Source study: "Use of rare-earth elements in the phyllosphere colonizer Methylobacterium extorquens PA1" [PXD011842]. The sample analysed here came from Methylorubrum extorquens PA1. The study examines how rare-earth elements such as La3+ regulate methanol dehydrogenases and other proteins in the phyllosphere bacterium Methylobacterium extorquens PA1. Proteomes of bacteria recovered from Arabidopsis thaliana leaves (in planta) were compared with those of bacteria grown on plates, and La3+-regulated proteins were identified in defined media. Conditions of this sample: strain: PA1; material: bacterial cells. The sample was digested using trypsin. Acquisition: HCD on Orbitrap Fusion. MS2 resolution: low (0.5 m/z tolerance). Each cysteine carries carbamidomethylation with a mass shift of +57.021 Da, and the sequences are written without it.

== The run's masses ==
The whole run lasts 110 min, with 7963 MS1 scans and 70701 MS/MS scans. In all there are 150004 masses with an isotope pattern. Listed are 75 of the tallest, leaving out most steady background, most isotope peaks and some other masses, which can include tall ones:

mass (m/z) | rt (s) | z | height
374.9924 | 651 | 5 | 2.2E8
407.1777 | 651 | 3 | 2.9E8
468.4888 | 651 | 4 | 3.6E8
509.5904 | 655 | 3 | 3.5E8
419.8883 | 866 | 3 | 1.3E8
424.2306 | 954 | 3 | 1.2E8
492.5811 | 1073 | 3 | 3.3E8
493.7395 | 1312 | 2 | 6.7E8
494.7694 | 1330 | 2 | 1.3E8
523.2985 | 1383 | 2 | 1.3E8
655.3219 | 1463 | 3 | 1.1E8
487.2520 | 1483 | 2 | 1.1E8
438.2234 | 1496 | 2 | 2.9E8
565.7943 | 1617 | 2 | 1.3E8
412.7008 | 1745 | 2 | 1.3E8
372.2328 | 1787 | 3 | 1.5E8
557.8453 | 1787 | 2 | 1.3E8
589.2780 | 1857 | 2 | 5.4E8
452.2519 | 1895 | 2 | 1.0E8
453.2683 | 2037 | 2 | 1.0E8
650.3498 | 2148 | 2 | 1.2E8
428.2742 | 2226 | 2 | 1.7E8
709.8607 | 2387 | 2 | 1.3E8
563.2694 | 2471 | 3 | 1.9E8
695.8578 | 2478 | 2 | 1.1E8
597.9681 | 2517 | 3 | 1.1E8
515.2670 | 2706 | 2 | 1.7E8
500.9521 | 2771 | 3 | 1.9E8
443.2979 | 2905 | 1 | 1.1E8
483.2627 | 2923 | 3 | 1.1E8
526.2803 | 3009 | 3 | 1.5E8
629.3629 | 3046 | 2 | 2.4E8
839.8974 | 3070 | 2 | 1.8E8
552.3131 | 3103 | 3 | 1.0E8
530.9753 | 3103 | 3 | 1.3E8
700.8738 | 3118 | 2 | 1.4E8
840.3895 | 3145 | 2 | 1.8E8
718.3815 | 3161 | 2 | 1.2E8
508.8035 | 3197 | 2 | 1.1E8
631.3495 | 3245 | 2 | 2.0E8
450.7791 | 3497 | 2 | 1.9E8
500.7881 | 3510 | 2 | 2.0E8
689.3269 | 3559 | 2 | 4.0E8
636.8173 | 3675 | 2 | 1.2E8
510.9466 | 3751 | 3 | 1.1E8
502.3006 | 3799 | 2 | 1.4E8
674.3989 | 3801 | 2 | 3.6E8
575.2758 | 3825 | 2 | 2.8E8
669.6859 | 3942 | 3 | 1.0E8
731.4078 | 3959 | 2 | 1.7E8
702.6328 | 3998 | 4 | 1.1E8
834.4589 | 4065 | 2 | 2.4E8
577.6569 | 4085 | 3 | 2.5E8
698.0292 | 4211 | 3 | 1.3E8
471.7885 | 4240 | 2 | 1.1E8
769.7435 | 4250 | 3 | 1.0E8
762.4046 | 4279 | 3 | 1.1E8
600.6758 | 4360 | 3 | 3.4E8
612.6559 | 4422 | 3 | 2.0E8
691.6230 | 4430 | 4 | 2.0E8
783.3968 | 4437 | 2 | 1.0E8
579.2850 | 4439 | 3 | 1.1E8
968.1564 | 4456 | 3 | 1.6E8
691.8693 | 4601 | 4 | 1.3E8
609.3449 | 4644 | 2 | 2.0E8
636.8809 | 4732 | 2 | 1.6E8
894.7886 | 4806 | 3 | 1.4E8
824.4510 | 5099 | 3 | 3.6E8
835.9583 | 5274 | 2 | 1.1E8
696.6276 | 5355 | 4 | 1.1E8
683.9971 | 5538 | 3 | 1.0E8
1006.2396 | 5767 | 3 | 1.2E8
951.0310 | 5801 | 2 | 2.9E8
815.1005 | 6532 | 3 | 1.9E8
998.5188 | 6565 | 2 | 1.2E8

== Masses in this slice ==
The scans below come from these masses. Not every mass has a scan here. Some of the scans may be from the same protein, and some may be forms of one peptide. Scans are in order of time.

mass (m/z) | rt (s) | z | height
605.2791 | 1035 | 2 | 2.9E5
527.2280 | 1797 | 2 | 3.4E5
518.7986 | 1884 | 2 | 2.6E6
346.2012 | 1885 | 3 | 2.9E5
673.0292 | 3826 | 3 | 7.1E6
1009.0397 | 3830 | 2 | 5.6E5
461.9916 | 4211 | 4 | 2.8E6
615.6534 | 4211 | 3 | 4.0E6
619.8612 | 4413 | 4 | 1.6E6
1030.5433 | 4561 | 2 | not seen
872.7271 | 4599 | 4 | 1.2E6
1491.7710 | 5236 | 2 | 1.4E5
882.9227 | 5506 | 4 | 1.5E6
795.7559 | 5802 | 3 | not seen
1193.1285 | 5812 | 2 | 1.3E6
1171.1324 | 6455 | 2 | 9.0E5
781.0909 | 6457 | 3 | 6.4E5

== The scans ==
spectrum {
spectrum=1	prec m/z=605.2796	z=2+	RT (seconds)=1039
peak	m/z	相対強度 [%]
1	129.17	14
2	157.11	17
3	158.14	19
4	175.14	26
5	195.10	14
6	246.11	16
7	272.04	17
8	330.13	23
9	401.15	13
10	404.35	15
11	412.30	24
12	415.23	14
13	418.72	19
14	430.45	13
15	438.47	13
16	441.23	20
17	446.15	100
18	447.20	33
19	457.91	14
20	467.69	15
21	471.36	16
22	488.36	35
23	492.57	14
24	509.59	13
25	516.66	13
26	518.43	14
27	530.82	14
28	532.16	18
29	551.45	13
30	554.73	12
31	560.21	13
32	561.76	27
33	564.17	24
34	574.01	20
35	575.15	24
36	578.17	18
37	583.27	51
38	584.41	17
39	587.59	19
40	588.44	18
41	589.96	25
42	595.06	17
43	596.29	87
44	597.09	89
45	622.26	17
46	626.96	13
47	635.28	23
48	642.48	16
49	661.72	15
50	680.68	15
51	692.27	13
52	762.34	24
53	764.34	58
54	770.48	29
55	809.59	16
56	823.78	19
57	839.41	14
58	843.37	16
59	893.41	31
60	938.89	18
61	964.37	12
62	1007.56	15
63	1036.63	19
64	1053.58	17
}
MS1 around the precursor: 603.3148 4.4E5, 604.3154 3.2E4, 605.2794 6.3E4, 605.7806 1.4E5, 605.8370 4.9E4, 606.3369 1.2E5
Assignment: RDETFDEAAR, firm
Peaks accounted for:
- y_4, 446.15
- p-NH3++, 597.09
- p-H2O++, 596.29
- b_6, 764.34
- y_4 iso1, 447.20
- b_7, 893.41
- y_1, 175.14
- y_1-NH3, 158.14
- y_9, 1053.58
- y_1-H2O, 157.11
- y_2, 246.11
- a_1, 129.17
- b_9++ or y_9-H2O++, 518.43
- b_3, 401.15
- b_8, 964.37

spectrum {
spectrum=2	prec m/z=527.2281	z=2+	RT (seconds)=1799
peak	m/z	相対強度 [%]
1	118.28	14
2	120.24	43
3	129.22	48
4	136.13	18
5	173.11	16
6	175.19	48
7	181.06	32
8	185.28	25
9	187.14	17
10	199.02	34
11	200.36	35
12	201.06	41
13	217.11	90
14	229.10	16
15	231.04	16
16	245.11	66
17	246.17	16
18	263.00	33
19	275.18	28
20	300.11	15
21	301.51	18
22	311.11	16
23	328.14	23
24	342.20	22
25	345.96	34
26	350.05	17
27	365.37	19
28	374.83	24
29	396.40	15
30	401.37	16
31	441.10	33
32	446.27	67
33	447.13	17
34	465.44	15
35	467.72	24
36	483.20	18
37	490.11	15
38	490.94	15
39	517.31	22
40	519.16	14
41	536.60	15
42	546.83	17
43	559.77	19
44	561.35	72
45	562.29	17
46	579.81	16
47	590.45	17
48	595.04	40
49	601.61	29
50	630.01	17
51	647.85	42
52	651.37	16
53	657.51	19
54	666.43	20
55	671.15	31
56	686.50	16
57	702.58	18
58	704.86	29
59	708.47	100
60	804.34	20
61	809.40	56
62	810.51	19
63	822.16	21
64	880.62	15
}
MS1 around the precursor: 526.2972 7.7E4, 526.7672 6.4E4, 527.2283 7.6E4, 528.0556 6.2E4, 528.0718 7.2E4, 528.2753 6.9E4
Relative to scan 1, this peptide measures about 156.10 Da lighter. The peaks in common include scan 1's y_1, y_2 and y_4. Moved by the same mass: that scan's b_3 to 245.11 (b_2 here).
Assignment: DETFDEAAR, firm
Peaks accounted for:
- y_6, 708.47
- a_2, 217.11
- y_5, 561.35
- y_4, 446.27
- b_2, 245.11
- y_7, 809.40
- y_1, 175.19
- imm(F), 120.24
- b_3-H2O, 328.14
- y_7 iso1, 810.51
- y_4 iso1, 447.13
- y_5 iso1, 562.29
- y_2, 246.17

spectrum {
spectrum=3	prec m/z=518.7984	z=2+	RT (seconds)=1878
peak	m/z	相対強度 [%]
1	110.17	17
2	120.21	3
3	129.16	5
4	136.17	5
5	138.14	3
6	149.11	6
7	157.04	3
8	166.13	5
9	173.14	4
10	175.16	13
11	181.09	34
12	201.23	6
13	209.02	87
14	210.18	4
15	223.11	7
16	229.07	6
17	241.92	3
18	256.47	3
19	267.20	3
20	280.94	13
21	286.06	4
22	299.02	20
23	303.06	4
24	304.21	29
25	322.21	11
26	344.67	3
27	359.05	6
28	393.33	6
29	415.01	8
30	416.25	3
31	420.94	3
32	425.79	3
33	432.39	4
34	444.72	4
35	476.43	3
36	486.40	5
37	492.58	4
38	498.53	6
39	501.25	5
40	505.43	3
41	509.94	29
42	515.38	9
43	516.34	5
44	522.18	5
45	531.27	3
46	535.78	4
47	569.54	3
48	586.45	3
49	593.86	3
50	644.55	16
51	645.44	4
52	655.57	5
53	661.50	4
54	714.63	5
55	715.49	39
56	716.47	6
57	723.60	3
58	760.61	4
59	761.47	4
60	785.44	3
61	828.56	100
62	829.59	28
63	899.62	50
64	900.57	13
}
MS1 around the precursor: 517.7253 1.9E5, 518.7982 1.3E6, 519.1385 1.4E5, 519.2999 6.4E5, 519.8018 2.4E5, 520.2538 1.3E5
Assignment: HALAEVLQR, firm
Peaks accounted for:
- y_7, 828.56
- b_2, 209.02
- y_8, 899.62
- y_6, 715.49
- a_2, 181.09
- b_3-H2O, 304.21
- p-H2O++, 509.94
- y_7 iso1, 829.59
- y_5, 644.55
- y_8 iso1, 900.57
- y_1, 175.16
- b_3, 322.21
- y_4, 515.38
- b_4, 393.33
- y_5 iso1, 645.44

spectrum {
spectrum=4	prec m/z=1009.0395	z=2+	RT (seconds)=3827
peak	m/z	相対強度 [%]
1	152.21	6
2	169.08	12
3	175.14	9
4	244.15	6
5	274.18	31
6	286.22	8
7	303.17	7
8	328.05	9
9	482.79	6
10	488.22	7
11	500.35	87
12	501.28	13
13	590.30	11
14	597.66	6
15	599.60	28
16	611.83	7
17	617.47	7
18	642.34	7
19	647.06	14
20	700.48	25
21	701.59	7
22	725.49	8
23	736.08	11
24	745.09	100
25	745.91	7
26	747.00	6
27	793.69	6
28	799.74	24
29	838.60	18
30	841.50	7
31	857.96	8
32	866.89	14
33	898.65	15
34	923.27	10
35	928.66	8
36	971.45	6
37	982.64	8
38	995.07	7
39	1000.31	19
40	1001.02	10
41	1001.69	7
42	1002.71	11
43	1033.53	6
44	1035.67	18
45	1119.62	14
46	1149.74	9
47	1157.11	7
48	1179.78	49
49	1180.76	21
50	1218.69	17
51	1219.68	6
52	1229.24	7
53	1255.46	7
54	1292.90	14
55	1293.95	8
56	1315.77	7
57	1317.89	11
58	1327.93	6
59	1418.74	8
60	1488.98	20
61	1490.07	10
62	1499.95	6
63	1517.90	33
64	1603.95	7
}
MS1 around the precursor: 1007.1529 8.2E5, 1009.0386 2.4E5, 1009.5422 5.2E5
Assignment: GDIQDPVLGSHVVTVPEVR, firm
Peaks accounted for:
- y_14++, 745.09
- y_4, 500.35
- y_11, 1179.78
- b_15, 1517.90
- y_2, 274.18
- y_5, 599.60
- y_6, 700.48
- y_7 or b_16-NH3++, 799.74
- y_11 iso1, 1180.76
- y_14, 1488.98
- p-H2O++, 1000.31
- y_9, 1035.67
- b_8, 838.60
- b_12, 1218.69
- y_8, 898.65
- y_12++, 647.06
- b_11, 1119.62
- y_16++, 866.89
- y_12, 1292.90
- y_4 iso1, 501.28
- y_11++, 590.30
- y_14-H2O++, 736.08
- b_13, 1317.89
- y_14 iso1, 1490.07
- y_17++, 923.27
- y_1, 175.14
- y_12 iso1, 1293.95
- b_3, 286.22
- b_14, 1418.74
- b_10, 982.64
- b_7, 725.49
- y_6 iso1, 701.59
- y_15, 1603.95
- y_15-H2O++, 793.69
- b_15-H2O, 1499.95
- b_12 iso1, 1219.68

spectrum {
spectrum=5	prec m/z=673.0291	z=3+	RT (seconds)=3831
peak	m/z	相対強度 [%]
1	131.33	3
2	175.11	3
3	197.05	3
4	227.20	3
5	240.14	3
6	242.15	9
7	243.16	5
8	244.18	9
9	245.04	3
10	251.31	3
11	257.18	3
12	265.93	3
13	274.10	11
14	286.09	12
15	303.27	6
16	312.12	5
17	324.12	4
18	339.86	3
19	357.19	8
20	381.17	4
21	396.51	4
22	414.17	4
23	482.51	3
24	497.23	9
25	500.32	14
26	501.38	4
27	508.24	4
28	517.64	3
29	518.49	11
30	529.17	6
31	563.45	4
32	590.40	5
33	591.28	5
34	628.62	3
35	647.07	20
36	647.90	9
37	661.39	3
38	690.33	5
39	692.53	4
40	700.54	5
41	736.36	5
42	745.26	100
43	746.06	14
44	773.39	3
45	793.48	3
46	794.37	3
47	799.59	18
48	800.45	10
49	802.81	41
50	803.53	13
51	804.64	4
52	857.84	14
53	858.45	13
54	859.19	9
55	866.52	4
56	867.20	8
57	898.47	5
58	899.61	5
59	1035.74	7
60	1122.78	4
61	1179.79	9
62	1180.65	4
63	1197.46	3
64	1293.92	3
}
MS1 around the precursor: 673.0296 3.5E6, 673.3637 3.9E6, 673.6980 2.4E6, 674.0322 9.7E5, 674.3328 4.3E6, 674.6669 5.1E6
The same neutral mass as scan 4, at another charge and at about the same time. Recurring here: scan 4's y_6, y_8, y_9, y_11, y_11++, y_12++, y_14++ and y_16++.
Assignment: GDIQDPVLGSHVVTVPEVR, firm
Peaks accounted for:
- y_14++, 745.26
- y_15++, 802.81
- y_12++, 647.07
- y_7, 799.59
- y_4, 500.32
- y_16-H2O++ or y_16-NH3++, 857.84
- b_3, 286.09
- y_2, 274.10
- y_9++, 518.49
- y_7 iso1, 800.45
- y_11, 1179.79
- y_14+++, 497.23
- y_9, 1035.74
- b_5, 529.17
- y_11++, 590.40
- y_6, 700.54
- y_8, 898.47
- b_4, 414.17
- y_16++, 866.52
- y_11 iso1, 1180.65
- y_4 iso1, 501.38
- y_10, 1122.78
- y_1, 175.11
- y_2-NH3, 257.18

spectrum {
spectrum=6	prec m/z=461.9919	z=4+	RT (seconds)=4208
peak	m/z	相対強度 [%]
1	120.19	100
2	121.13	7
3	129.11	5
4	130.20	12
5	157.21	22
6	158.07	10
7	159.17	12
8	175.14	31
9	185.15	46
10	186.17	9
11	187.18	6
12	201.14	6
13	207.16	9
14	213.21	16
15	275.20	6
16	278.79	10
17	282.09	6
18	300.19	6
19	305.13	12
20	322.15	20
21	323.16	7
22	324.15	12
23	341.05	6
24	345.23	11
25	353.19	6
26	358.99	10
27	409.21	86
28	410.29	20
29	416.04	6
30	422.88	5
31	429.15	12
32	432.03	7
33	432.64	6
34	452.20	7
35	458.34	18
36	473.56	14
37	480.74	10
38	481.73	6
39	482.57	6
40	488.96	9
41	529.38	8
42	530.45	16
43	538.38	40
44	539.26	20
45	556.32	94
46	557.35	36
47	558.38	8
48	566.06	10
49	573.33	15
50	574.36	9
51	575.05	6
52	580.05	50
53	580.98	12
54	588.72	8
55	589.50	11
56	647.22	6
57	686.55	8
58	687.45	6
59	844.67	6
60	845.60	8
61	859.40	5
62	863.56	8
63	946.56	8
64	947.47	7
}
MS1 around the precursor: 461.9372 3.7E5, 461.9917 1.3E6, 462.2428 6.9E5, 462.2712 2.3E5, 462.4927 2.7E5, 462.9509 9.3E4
Assignment: VLSVHHWTDTLFSFR, firm
Peaks accounted for:
- imm(F), 120.19
- y_4, 556.32
- y_3, 409.21
- b_10-H2O++, 580.05
- a_2, 185.15
- b_9++, 538.38
- y_4 iso1, 557.35
- y_1, 175.14
- y_1-H2O, 157.21
- y_2, 322.15
- y_3 iso1, 410.29
- b_2, 213.21
- imm(W), 159.17
- y_2-NH3, 305.13
- b_8++, 480.74
- y_4++, 278.79
- b_9-H2O++, 529.38
- b_10++, 588.72
- b_3, 300.19
- b_7, 859.40

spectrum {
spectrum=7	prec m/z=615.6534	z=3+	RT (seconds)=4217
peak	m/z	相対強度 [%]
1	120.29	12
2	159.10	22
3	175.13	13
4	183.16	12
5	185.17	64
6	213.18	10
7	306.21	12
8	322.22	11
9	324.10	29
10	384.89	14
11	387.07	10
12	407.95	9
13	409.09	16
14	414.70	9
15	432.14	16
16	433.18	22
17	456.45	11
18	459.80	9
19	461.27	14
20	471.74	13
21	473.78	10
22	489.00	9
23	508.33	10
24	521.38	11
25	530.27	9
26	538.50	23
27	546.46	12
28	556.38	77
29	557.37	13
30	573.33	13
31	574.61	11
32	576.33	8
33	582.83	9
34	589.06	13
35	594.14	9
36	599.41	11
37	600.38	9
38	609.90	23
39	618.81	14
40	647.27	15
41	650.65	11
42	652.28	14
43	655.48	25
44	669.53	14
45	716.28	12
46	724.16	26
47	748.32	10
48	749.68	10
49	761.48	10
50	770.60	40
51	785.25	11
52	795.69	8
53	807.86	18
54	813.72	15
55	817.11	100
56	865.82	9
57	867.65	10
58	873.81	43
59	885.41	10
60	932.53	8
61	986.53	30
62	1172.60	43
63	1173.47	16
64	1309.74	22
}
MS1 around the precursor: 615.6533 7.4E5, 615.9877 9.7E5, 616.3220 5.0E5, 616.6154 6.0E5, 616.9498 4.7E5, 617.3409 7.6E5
Same neutral mass as scan 6, at another charge and at about the same time. Shared peaks include that scan's b_2, b_9++, b_10++, y_1, y_2 and y_4.
Assignment: VLSVHHWTDTLFSFR, firm
Peaks accounted for:
- y_13++, 817.11
- y_4, 556.38
- a_2, 185.17
- y_14++, 873.81
- y_9, 1172.60
- y_6, 770.60
- y_8, 986.53
- y_11++, 724.16
- y_10++ or b_6-H2O, 655.48
- p-H2O+++, 609.90
- b_9++, 538.50
- imm(W), 159.10
- y_10, 1309.74
- y_9 iso1, 1173.47
- y_5, 669.53
- b_10++, 589.06
- y_4 iso1, 557.37
- y_1, 175.13
- imm(F), 120.29
- y_2, 322.22
- b_2, 213.18
- y_7, 885.41
- y_14+++, 582.83

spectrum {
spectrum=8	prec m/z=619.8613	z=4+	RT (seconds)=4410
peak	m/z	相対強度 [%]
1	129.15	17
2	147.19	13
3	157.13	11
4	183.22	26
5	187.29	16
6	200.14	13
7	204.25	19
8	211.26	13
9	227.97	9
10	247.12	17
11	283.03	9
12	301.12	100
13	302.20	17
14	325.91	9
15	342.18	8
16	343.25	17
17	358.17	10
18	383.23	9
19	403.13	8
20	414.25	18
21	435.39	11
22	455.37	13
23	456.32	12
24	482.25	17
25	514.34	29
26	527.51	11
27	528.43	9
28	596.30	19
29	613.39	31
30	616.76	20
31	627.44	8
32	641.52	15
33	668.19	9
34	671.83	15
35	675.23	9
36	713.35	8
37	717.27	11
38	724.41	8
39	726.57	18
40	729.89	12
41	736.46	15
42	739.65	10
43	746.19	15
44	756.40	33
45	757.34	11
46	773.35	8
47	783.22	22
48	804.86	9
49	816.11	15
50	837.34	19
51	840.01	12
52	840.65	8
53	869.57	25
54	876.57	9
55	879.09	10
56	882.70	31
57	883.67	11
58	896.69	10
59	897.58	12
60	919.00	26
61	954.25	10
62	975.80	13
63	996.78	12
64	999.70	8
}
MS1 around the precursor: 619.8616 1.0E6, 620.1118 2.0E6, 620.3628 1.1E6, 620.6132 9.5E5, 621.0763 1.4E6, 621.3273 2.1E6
Assignment: VGDPIMIGKKPTGTLVLDNLLPGK, firm
Peaks accounted for:
- y_3, 301.12
- y_7, 756.40
- b_6, 613.39
- y_8, 869.57
- y_2, 204.25
- y_4, 414.25
- a_2 or y_1-H2O, 129.15
- b_5, 482.25
- y_6, 641.52
- y_1, 147.19
- b_19++, 975.80
- y_8++, 435.39
- y_5, 527.51
- b_2, 157.13
- y_7 iso1, 757.34
- b_16++, 804.86

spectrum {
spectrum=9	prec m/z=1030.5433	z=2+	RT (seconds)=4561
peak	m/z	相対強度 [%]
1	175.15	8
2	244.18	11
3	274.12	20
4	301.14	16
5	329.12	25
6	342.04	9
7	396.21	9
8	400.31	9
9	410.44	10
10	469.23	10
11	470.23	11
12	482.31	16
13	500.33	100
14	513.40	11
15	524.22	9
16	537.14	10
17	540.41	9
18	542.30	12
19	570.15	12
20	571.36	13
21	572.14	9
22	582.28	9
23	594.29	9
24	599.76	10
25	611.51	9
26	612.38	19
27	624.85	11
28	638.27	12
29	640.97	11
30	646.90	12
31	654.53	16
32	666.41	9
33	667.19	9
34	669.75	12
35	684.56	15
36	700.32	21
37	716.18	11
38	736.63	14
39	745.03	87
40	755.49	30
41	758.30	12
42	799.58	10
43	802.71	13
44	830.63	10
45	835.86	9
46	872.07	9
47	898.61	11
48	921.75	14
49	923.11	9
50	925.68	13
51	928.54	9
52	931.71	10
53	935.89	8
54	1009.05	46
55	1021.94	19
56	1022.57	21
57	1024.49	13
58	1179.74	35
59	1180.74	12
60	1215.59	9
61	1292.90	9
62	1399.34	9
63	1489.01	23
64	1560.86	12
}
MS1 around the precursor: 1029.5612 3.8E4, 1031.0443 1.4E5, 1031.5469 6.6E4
Against scan 5, the neutral mass is about 43.01 Da heavier. The peaks in common include scan 5's y_4, y_6, y_7, y_8, y_11, y_12++, y_14++ and y_15++. Shifted by that mass: scan 5's b_3 to 329.12.
Assignment: (+43.01)-GDIQDPVLGSHVVTVPEVR, good
Peaks accounted for:
- y_4, 500.33
- y_14++, 745.03
- y_11, 1179.74
- b_3, 329.12
- y_14, 1489.01
- y_6, 700.32
- y_2, 274.12
- y_4-H2O, 482.31
- a_3, 301.14
- y_15++, 802.71
- y_11 iso1, 1180.74
- y_12++, 646.90
- b_15, 1560.86
- y_8, 898.61
- y_7, 799.58
- y_17++, 923.11
- y_12, 1292.90
- y_1, 175.15

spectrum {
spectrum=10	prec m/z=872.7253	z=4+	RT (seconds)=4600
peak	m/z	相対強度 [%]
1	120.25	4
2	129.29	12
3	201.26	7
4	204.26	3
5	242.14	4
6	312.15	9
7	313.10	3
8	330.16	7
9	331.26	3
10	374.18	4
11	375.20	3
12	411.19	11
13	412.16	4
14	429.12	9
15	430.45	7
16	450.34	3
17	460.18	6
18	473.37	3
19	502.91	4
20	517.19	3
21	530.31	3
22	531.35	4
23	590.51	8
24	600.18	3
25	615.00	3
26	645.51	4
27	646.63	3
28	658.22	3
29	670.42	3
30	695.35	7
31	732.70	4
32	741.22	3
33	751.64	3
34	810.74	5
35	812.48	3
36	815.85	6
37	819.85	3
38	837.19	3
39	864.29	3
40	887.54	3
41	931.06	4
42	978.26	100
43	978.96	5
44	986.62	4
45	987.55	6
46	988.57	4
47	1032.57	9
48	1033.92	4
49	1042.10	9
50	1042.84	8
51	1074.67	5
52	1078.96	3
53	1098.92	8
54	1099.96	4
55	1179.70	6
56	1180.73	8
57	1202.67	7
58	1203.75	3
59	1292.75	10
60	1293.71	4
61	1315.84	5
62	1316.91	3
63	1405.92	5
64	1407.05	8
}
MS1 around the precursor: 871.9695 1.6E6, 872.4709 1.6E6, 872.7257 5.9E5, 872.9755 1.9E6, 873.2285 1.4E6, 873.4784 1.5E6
Assignment: (-17.03)-QGLSRPEAPLFLIKPANTFRPSGASVAVPEAAGR, firm
Peaks accounted for:
- y_20++, 978.26
- b_12, 1292.75
- b_6++, 312.15
- b_10, 1032.57
- y_21++, 1042.10
- b_11++, 590.51
- y_22++, 1098.92
- b_22++, 1202.67
- b_11, 1179.70
- b_13, 1405.92
- y_4, 374.18
- imm(F), 120.25
- b_12 iso1, 1293.71
- y_17++, 837.19

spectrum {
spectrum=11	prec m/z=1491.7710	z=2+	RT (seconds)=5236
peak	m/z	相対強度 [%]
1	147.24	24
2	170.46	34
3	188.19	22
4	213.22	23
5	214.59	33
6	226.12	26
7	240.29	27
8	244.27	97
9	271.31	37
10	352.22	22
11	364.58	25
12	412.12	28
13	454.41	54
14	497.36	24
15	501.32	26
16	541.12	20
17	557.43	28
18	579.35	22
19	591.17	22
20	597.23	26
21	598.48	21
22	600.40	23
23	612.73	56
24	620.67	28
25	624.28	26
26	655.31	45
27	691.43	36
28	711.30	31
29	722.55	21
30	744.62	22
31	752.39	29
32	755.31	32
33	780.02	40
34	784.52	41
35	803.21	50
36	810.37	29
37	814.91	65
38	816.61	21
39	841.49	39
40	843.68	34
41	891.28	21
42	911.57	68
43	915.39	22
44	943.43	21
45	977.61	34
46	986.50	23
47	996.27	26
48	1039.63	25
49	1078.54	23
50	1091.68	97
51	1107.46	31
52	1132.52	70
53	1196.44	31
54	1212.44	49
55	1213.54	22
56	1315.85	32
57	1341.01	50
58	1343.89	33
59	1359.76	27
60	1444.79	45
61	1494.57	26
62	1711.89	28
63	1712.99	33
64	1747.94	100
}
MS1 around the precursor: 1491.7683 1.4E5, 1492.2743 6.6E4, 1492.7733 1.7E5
Assignment: LVAQLSQGMTLEPGDVIACGTSVGSGPIPK, good
Peaks accounted for:
- y_2, 244.27
- b_9-NH3, 911.57
- y_4, 454.41
- y_7, 655.31
- y_9, 841.49
- y_20++, 977.61
- y_18 iso1, 1712.99
- y_14, 1343.89
- y_18, 1711.89
- b_4, 412.12
- y_2-H2O, 226.12
- y_1, 147.24
- a_5, 497.36
- b_2, 213.22
- b_7-H2O, 722.55

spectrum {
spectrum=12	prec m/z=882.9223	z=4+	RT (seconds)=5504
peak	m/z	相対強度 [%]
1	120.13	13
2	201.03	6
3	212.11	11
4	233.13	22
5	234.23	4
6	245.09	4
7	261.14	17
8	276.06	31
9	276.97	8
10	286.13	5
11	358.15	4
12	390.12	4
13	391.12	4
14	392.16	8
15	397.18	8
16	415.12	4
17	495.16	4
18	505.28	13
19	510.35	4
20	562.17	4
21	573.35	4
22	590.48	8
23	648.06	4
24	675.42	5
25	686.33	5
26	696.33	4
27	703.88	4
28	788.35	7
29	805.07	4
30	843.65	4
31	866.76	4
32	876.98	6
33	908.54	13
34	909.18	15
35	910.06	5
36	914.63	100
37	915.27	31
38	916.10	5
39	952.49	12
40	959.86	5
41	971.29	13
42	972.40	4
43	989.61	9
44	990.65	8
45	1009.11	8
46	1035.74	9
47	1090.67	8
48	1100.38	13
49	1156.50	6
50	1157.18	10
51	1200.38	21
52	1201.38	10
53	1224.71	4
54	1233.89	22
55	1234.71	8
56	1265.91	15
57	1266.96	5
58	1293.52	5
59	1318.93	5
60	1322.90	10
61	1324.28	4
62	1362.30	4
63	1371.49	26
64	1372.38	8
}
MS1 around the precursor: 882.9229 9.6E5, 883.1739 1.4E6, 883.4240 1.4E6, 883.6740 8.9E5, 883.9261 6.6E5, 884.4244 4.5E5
Assignment: LFEDIGLPNMSIENDRFMLCGSPEMIKDTR, firm
Peaks accounted for:
- y_23+++, 914.63
- y_2, 276.06
- y_23++, 1371.49
- a_2, 233.13
- y_20++, 1200.38
- b_2, 261.14
- y_21++, 1265.91
- y_18++, 1100.38
- y_23-H2O+++, 908.54
- imm(F), 120.13
- y_25+++, 971.29
- b_4, 505.28
- y_24+++, 952.49
- y_22++, 1322.90
- y_8, 989.61
- y_17++, 1035.74
- y_26+++, 1009.11
- b_7, 788.35
- y_19++, 1156.50
- b_6, 675.42
- y_11, 1293.52
- b_3, 390.12
- y_23-H2O++, 1362.30
- y_12++, 703.88

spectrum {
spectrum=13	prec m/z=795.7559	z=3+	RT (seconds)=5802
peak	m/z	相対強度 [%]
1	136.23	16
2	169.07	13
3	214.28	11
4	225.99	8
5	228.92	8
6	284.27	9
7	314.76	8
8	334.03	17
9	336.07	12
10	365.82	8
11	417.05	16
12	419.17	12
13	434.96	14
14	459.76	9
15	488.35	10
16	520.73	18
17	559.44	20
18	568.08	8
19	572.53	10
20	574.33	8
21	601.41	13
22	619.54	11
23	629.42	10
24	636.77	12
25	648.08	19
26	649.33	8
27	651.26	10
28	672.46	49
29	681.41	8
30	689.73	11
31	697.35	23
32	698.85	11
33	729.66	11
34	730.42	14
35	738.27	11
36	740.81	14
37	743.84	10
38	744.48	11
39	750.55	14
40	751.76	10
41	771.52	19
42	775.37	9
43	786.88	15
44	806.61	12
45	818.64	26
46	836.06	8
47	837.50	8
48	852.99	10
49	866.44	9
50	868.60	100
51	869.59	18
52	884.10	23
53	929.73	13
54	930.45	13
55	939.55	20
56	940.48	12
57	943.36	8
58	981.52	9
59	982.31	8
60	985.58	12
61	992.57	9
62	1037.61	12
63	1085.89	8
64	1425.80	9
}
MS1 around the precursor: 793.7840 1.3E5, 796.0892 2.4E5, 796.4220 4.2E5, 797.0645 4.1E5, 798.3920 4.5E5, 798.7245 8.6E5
Assignment: LATAYVMPLGGQDEAPVIAALER, firm
Peaks accounted for:
- y_8, 868.60
- y_6, 672.46
- y_16++, 818.64
- y_17++, 884.10
- y_5, 559.44
- y_9, 939.55
- y_7, 771.52
- y_8 iso1, 869.59
- imm(Y), 136.23
- b_7 or b_15-H2O++, 750.55
- y_8++, 434.96
- b_6-H2O, 601.41
- y_9 iso1, 940.48
- b_6, 619.54
- y_4, 488.35
- y_14, 1425.80

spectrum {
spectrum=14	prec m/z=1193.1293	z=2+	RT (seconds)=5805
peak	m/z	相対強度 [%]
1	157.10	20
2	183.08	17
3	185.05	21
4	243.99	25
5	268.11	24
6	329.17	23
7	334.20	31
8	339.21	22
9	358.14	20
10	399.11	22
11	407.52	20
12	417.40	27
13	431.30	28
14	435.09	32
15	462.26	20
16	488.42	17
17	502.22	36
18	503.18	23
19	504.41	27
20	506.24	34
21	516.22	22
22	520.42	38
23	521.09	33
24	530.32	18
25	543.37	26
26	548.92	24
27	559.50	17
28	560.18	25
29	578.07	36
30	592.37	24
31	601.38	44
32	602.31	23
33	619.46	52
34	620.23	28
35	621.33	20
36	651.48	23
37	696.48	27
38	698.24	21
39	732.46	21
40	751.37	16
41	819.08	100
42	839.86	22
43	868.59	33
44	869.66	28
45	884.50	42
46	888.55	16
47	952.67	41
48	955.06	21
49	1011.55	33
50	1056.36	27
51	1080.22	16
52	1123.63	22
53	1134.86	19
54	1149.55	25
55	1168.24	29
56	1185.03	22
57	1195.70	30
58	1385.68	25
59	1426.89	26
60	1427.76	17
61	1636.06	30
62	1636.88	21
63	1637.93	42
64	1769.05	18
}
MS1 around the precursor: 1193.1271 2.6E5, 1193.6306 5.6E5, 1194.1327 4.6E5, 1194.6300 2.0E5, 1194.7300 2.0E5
The same neutral mass as scan 13, in a different charge state and at about the same time. Shared peaks include scan 13's b_6, y_4, y_5 and y_8.
Assignment: LATAYVMPLGGQDEAPVIAALER, good
Peaks accounted for:
- b_6, 619.46
- b_6-H2O, 601.38
- b_5, 520.42
- y_8, 868.59
- y_16, 1636.06
- y_3, 417.40
- y_11++, 592.37
- b_6-H2O iso1, 602.31
- b_4-H2O, 339.21
- y_16 iso1, 1636.88
- b_7-H2O, 732.46
- y_4, 488.42
- y_5, 559.50

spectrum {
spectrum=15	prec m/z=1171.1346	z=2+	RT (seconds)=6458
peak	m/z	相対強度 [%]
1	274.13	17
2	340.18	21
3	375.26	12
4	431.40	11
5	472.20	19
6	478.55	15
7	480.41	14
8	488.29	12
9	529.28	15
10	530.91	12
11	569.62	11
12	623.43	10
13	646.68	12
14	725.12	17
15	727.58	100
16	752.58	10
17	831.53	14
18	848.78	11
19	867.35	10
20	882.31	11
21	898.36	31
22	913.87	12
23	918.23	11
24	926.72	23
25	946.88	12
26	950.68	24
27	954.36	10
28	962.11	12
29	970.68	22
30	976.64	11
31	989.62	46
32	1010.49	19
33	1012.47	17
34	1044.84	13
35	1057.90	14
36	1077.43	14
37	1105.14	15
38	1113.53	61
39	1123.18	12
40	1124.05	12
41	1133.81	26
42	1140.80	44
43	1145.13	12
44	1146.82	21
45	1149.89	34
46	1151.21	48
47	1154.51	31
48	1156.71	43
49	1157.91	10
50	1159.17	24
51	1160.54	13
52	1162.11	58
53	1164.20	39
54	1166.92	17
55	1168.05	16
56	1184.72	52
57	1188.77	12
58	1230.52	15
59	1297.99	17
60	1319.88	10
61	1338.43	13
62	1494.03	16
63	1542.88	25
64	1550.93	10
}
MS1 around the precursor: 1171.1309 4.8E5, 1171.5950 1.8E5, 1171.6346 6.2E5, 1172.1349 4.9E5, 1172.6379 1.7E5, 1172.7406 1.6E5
Assignment: GLDGFGPFGPVIATGLDPAALTVR, firm
Peaks accounted for:
- y_7, 727.58
- y_11, 1113.53
- p-H2O++, 1162.11
- y_12, 1184.72
- y_18++, 898.36
- y_19++, 926.72
- b_5-H2O, 472.20
- y_10, 1012.47
- y_2, 274.13
- y_15, 1494.03
- b_6-H2O, 529.28
- y_4, 488.29
- y_3, 375.26
- y_16, 1550.93

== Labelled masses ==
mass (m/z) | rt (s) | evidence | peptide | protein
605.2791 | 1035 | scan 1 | RDETFDEAAR | rbfA
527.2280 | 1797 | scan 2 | DETFDEAAR | rbfA
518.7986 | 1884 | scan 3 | HALAEVLQR | rbfA
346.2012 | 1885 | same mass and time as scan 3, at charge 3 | HALAEVLQR | rbfA
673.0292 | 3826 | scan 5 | GDIQDPVLGSHVVTVPEVR | rbfA
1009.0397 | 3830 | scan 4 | GDIQDPVLGSHVVTVPEVR | rbfA
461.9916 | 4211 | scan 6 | VLSVHHWTDTLFSFR | fpr
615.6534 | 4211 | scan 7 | VLSVHHWTDTLFSFR | fpr
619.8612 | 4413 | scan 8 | VGDPIMIGKKPTGTLVLDNLLPGK | fpr
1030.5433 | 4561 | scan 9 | (+43.01)-GDIQDPVLGSHVVTVPEVR | rbfA
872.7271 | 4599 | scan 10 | (-17.03)-QGLSRPEAPLFLIKPANTFRPSGASVAVPEAAGR | a variant or close relative of Fumarylacetoacetate hydrolase family protein (A0AAX3WP01)
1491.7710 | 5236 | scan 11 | LVAQLSQGMTLEPGDVIACGTSVGSGPIPK | Fumarylacetoacetate hydrolase family protein (A0AAX3WP01)
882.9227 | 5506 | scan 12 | LFEDIGLPNMSIENDRFMLCGSPEMIKDTR | fpr
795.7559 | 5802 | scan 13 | LATAYVMPLGGQDEAPVIAALER | rbfA
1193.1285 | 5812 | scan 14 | LATAYVMPLGGQDEAPVIAALER | rbfA
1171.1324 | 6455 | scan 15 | GLDGFGPFGPVIATGLDPAALTVR | Fumarylacetoacetate hydrolase family protein (A0AAX3WP01)
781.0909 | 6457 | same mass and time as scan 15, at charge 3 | GLDGFGPFGPVIATGLDPAALTVR | Fumarylacetoacetate hydrolase family protein (A0AAX3WP01)

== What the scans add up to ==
- Scans 1, 2, 3, 4, 5, 9, 13 and 14: 5 peptides of Ribosome-binding factor A (rbfA, A9W681, Methylorubrum extorquens). These scans cover residues 23-50, 57-79 and 104-113 of its 145 residues.
- Scans 6, 7, 8 and 12: 3 peptides of Ferredoxin--NADP reductase (fpr, A0A1S1P015, Methylorubrum extorquens). These scans cover residues 9-23, 85-108 and 200-229 of its 257 residues.
- Scans 10, 11 and 15: 3 peptides of Fumarylacetoacetate hydrolase family protein (KEC54_12160, A0AAX3WP01, Methylorubrum extorquens) or of its close relatives.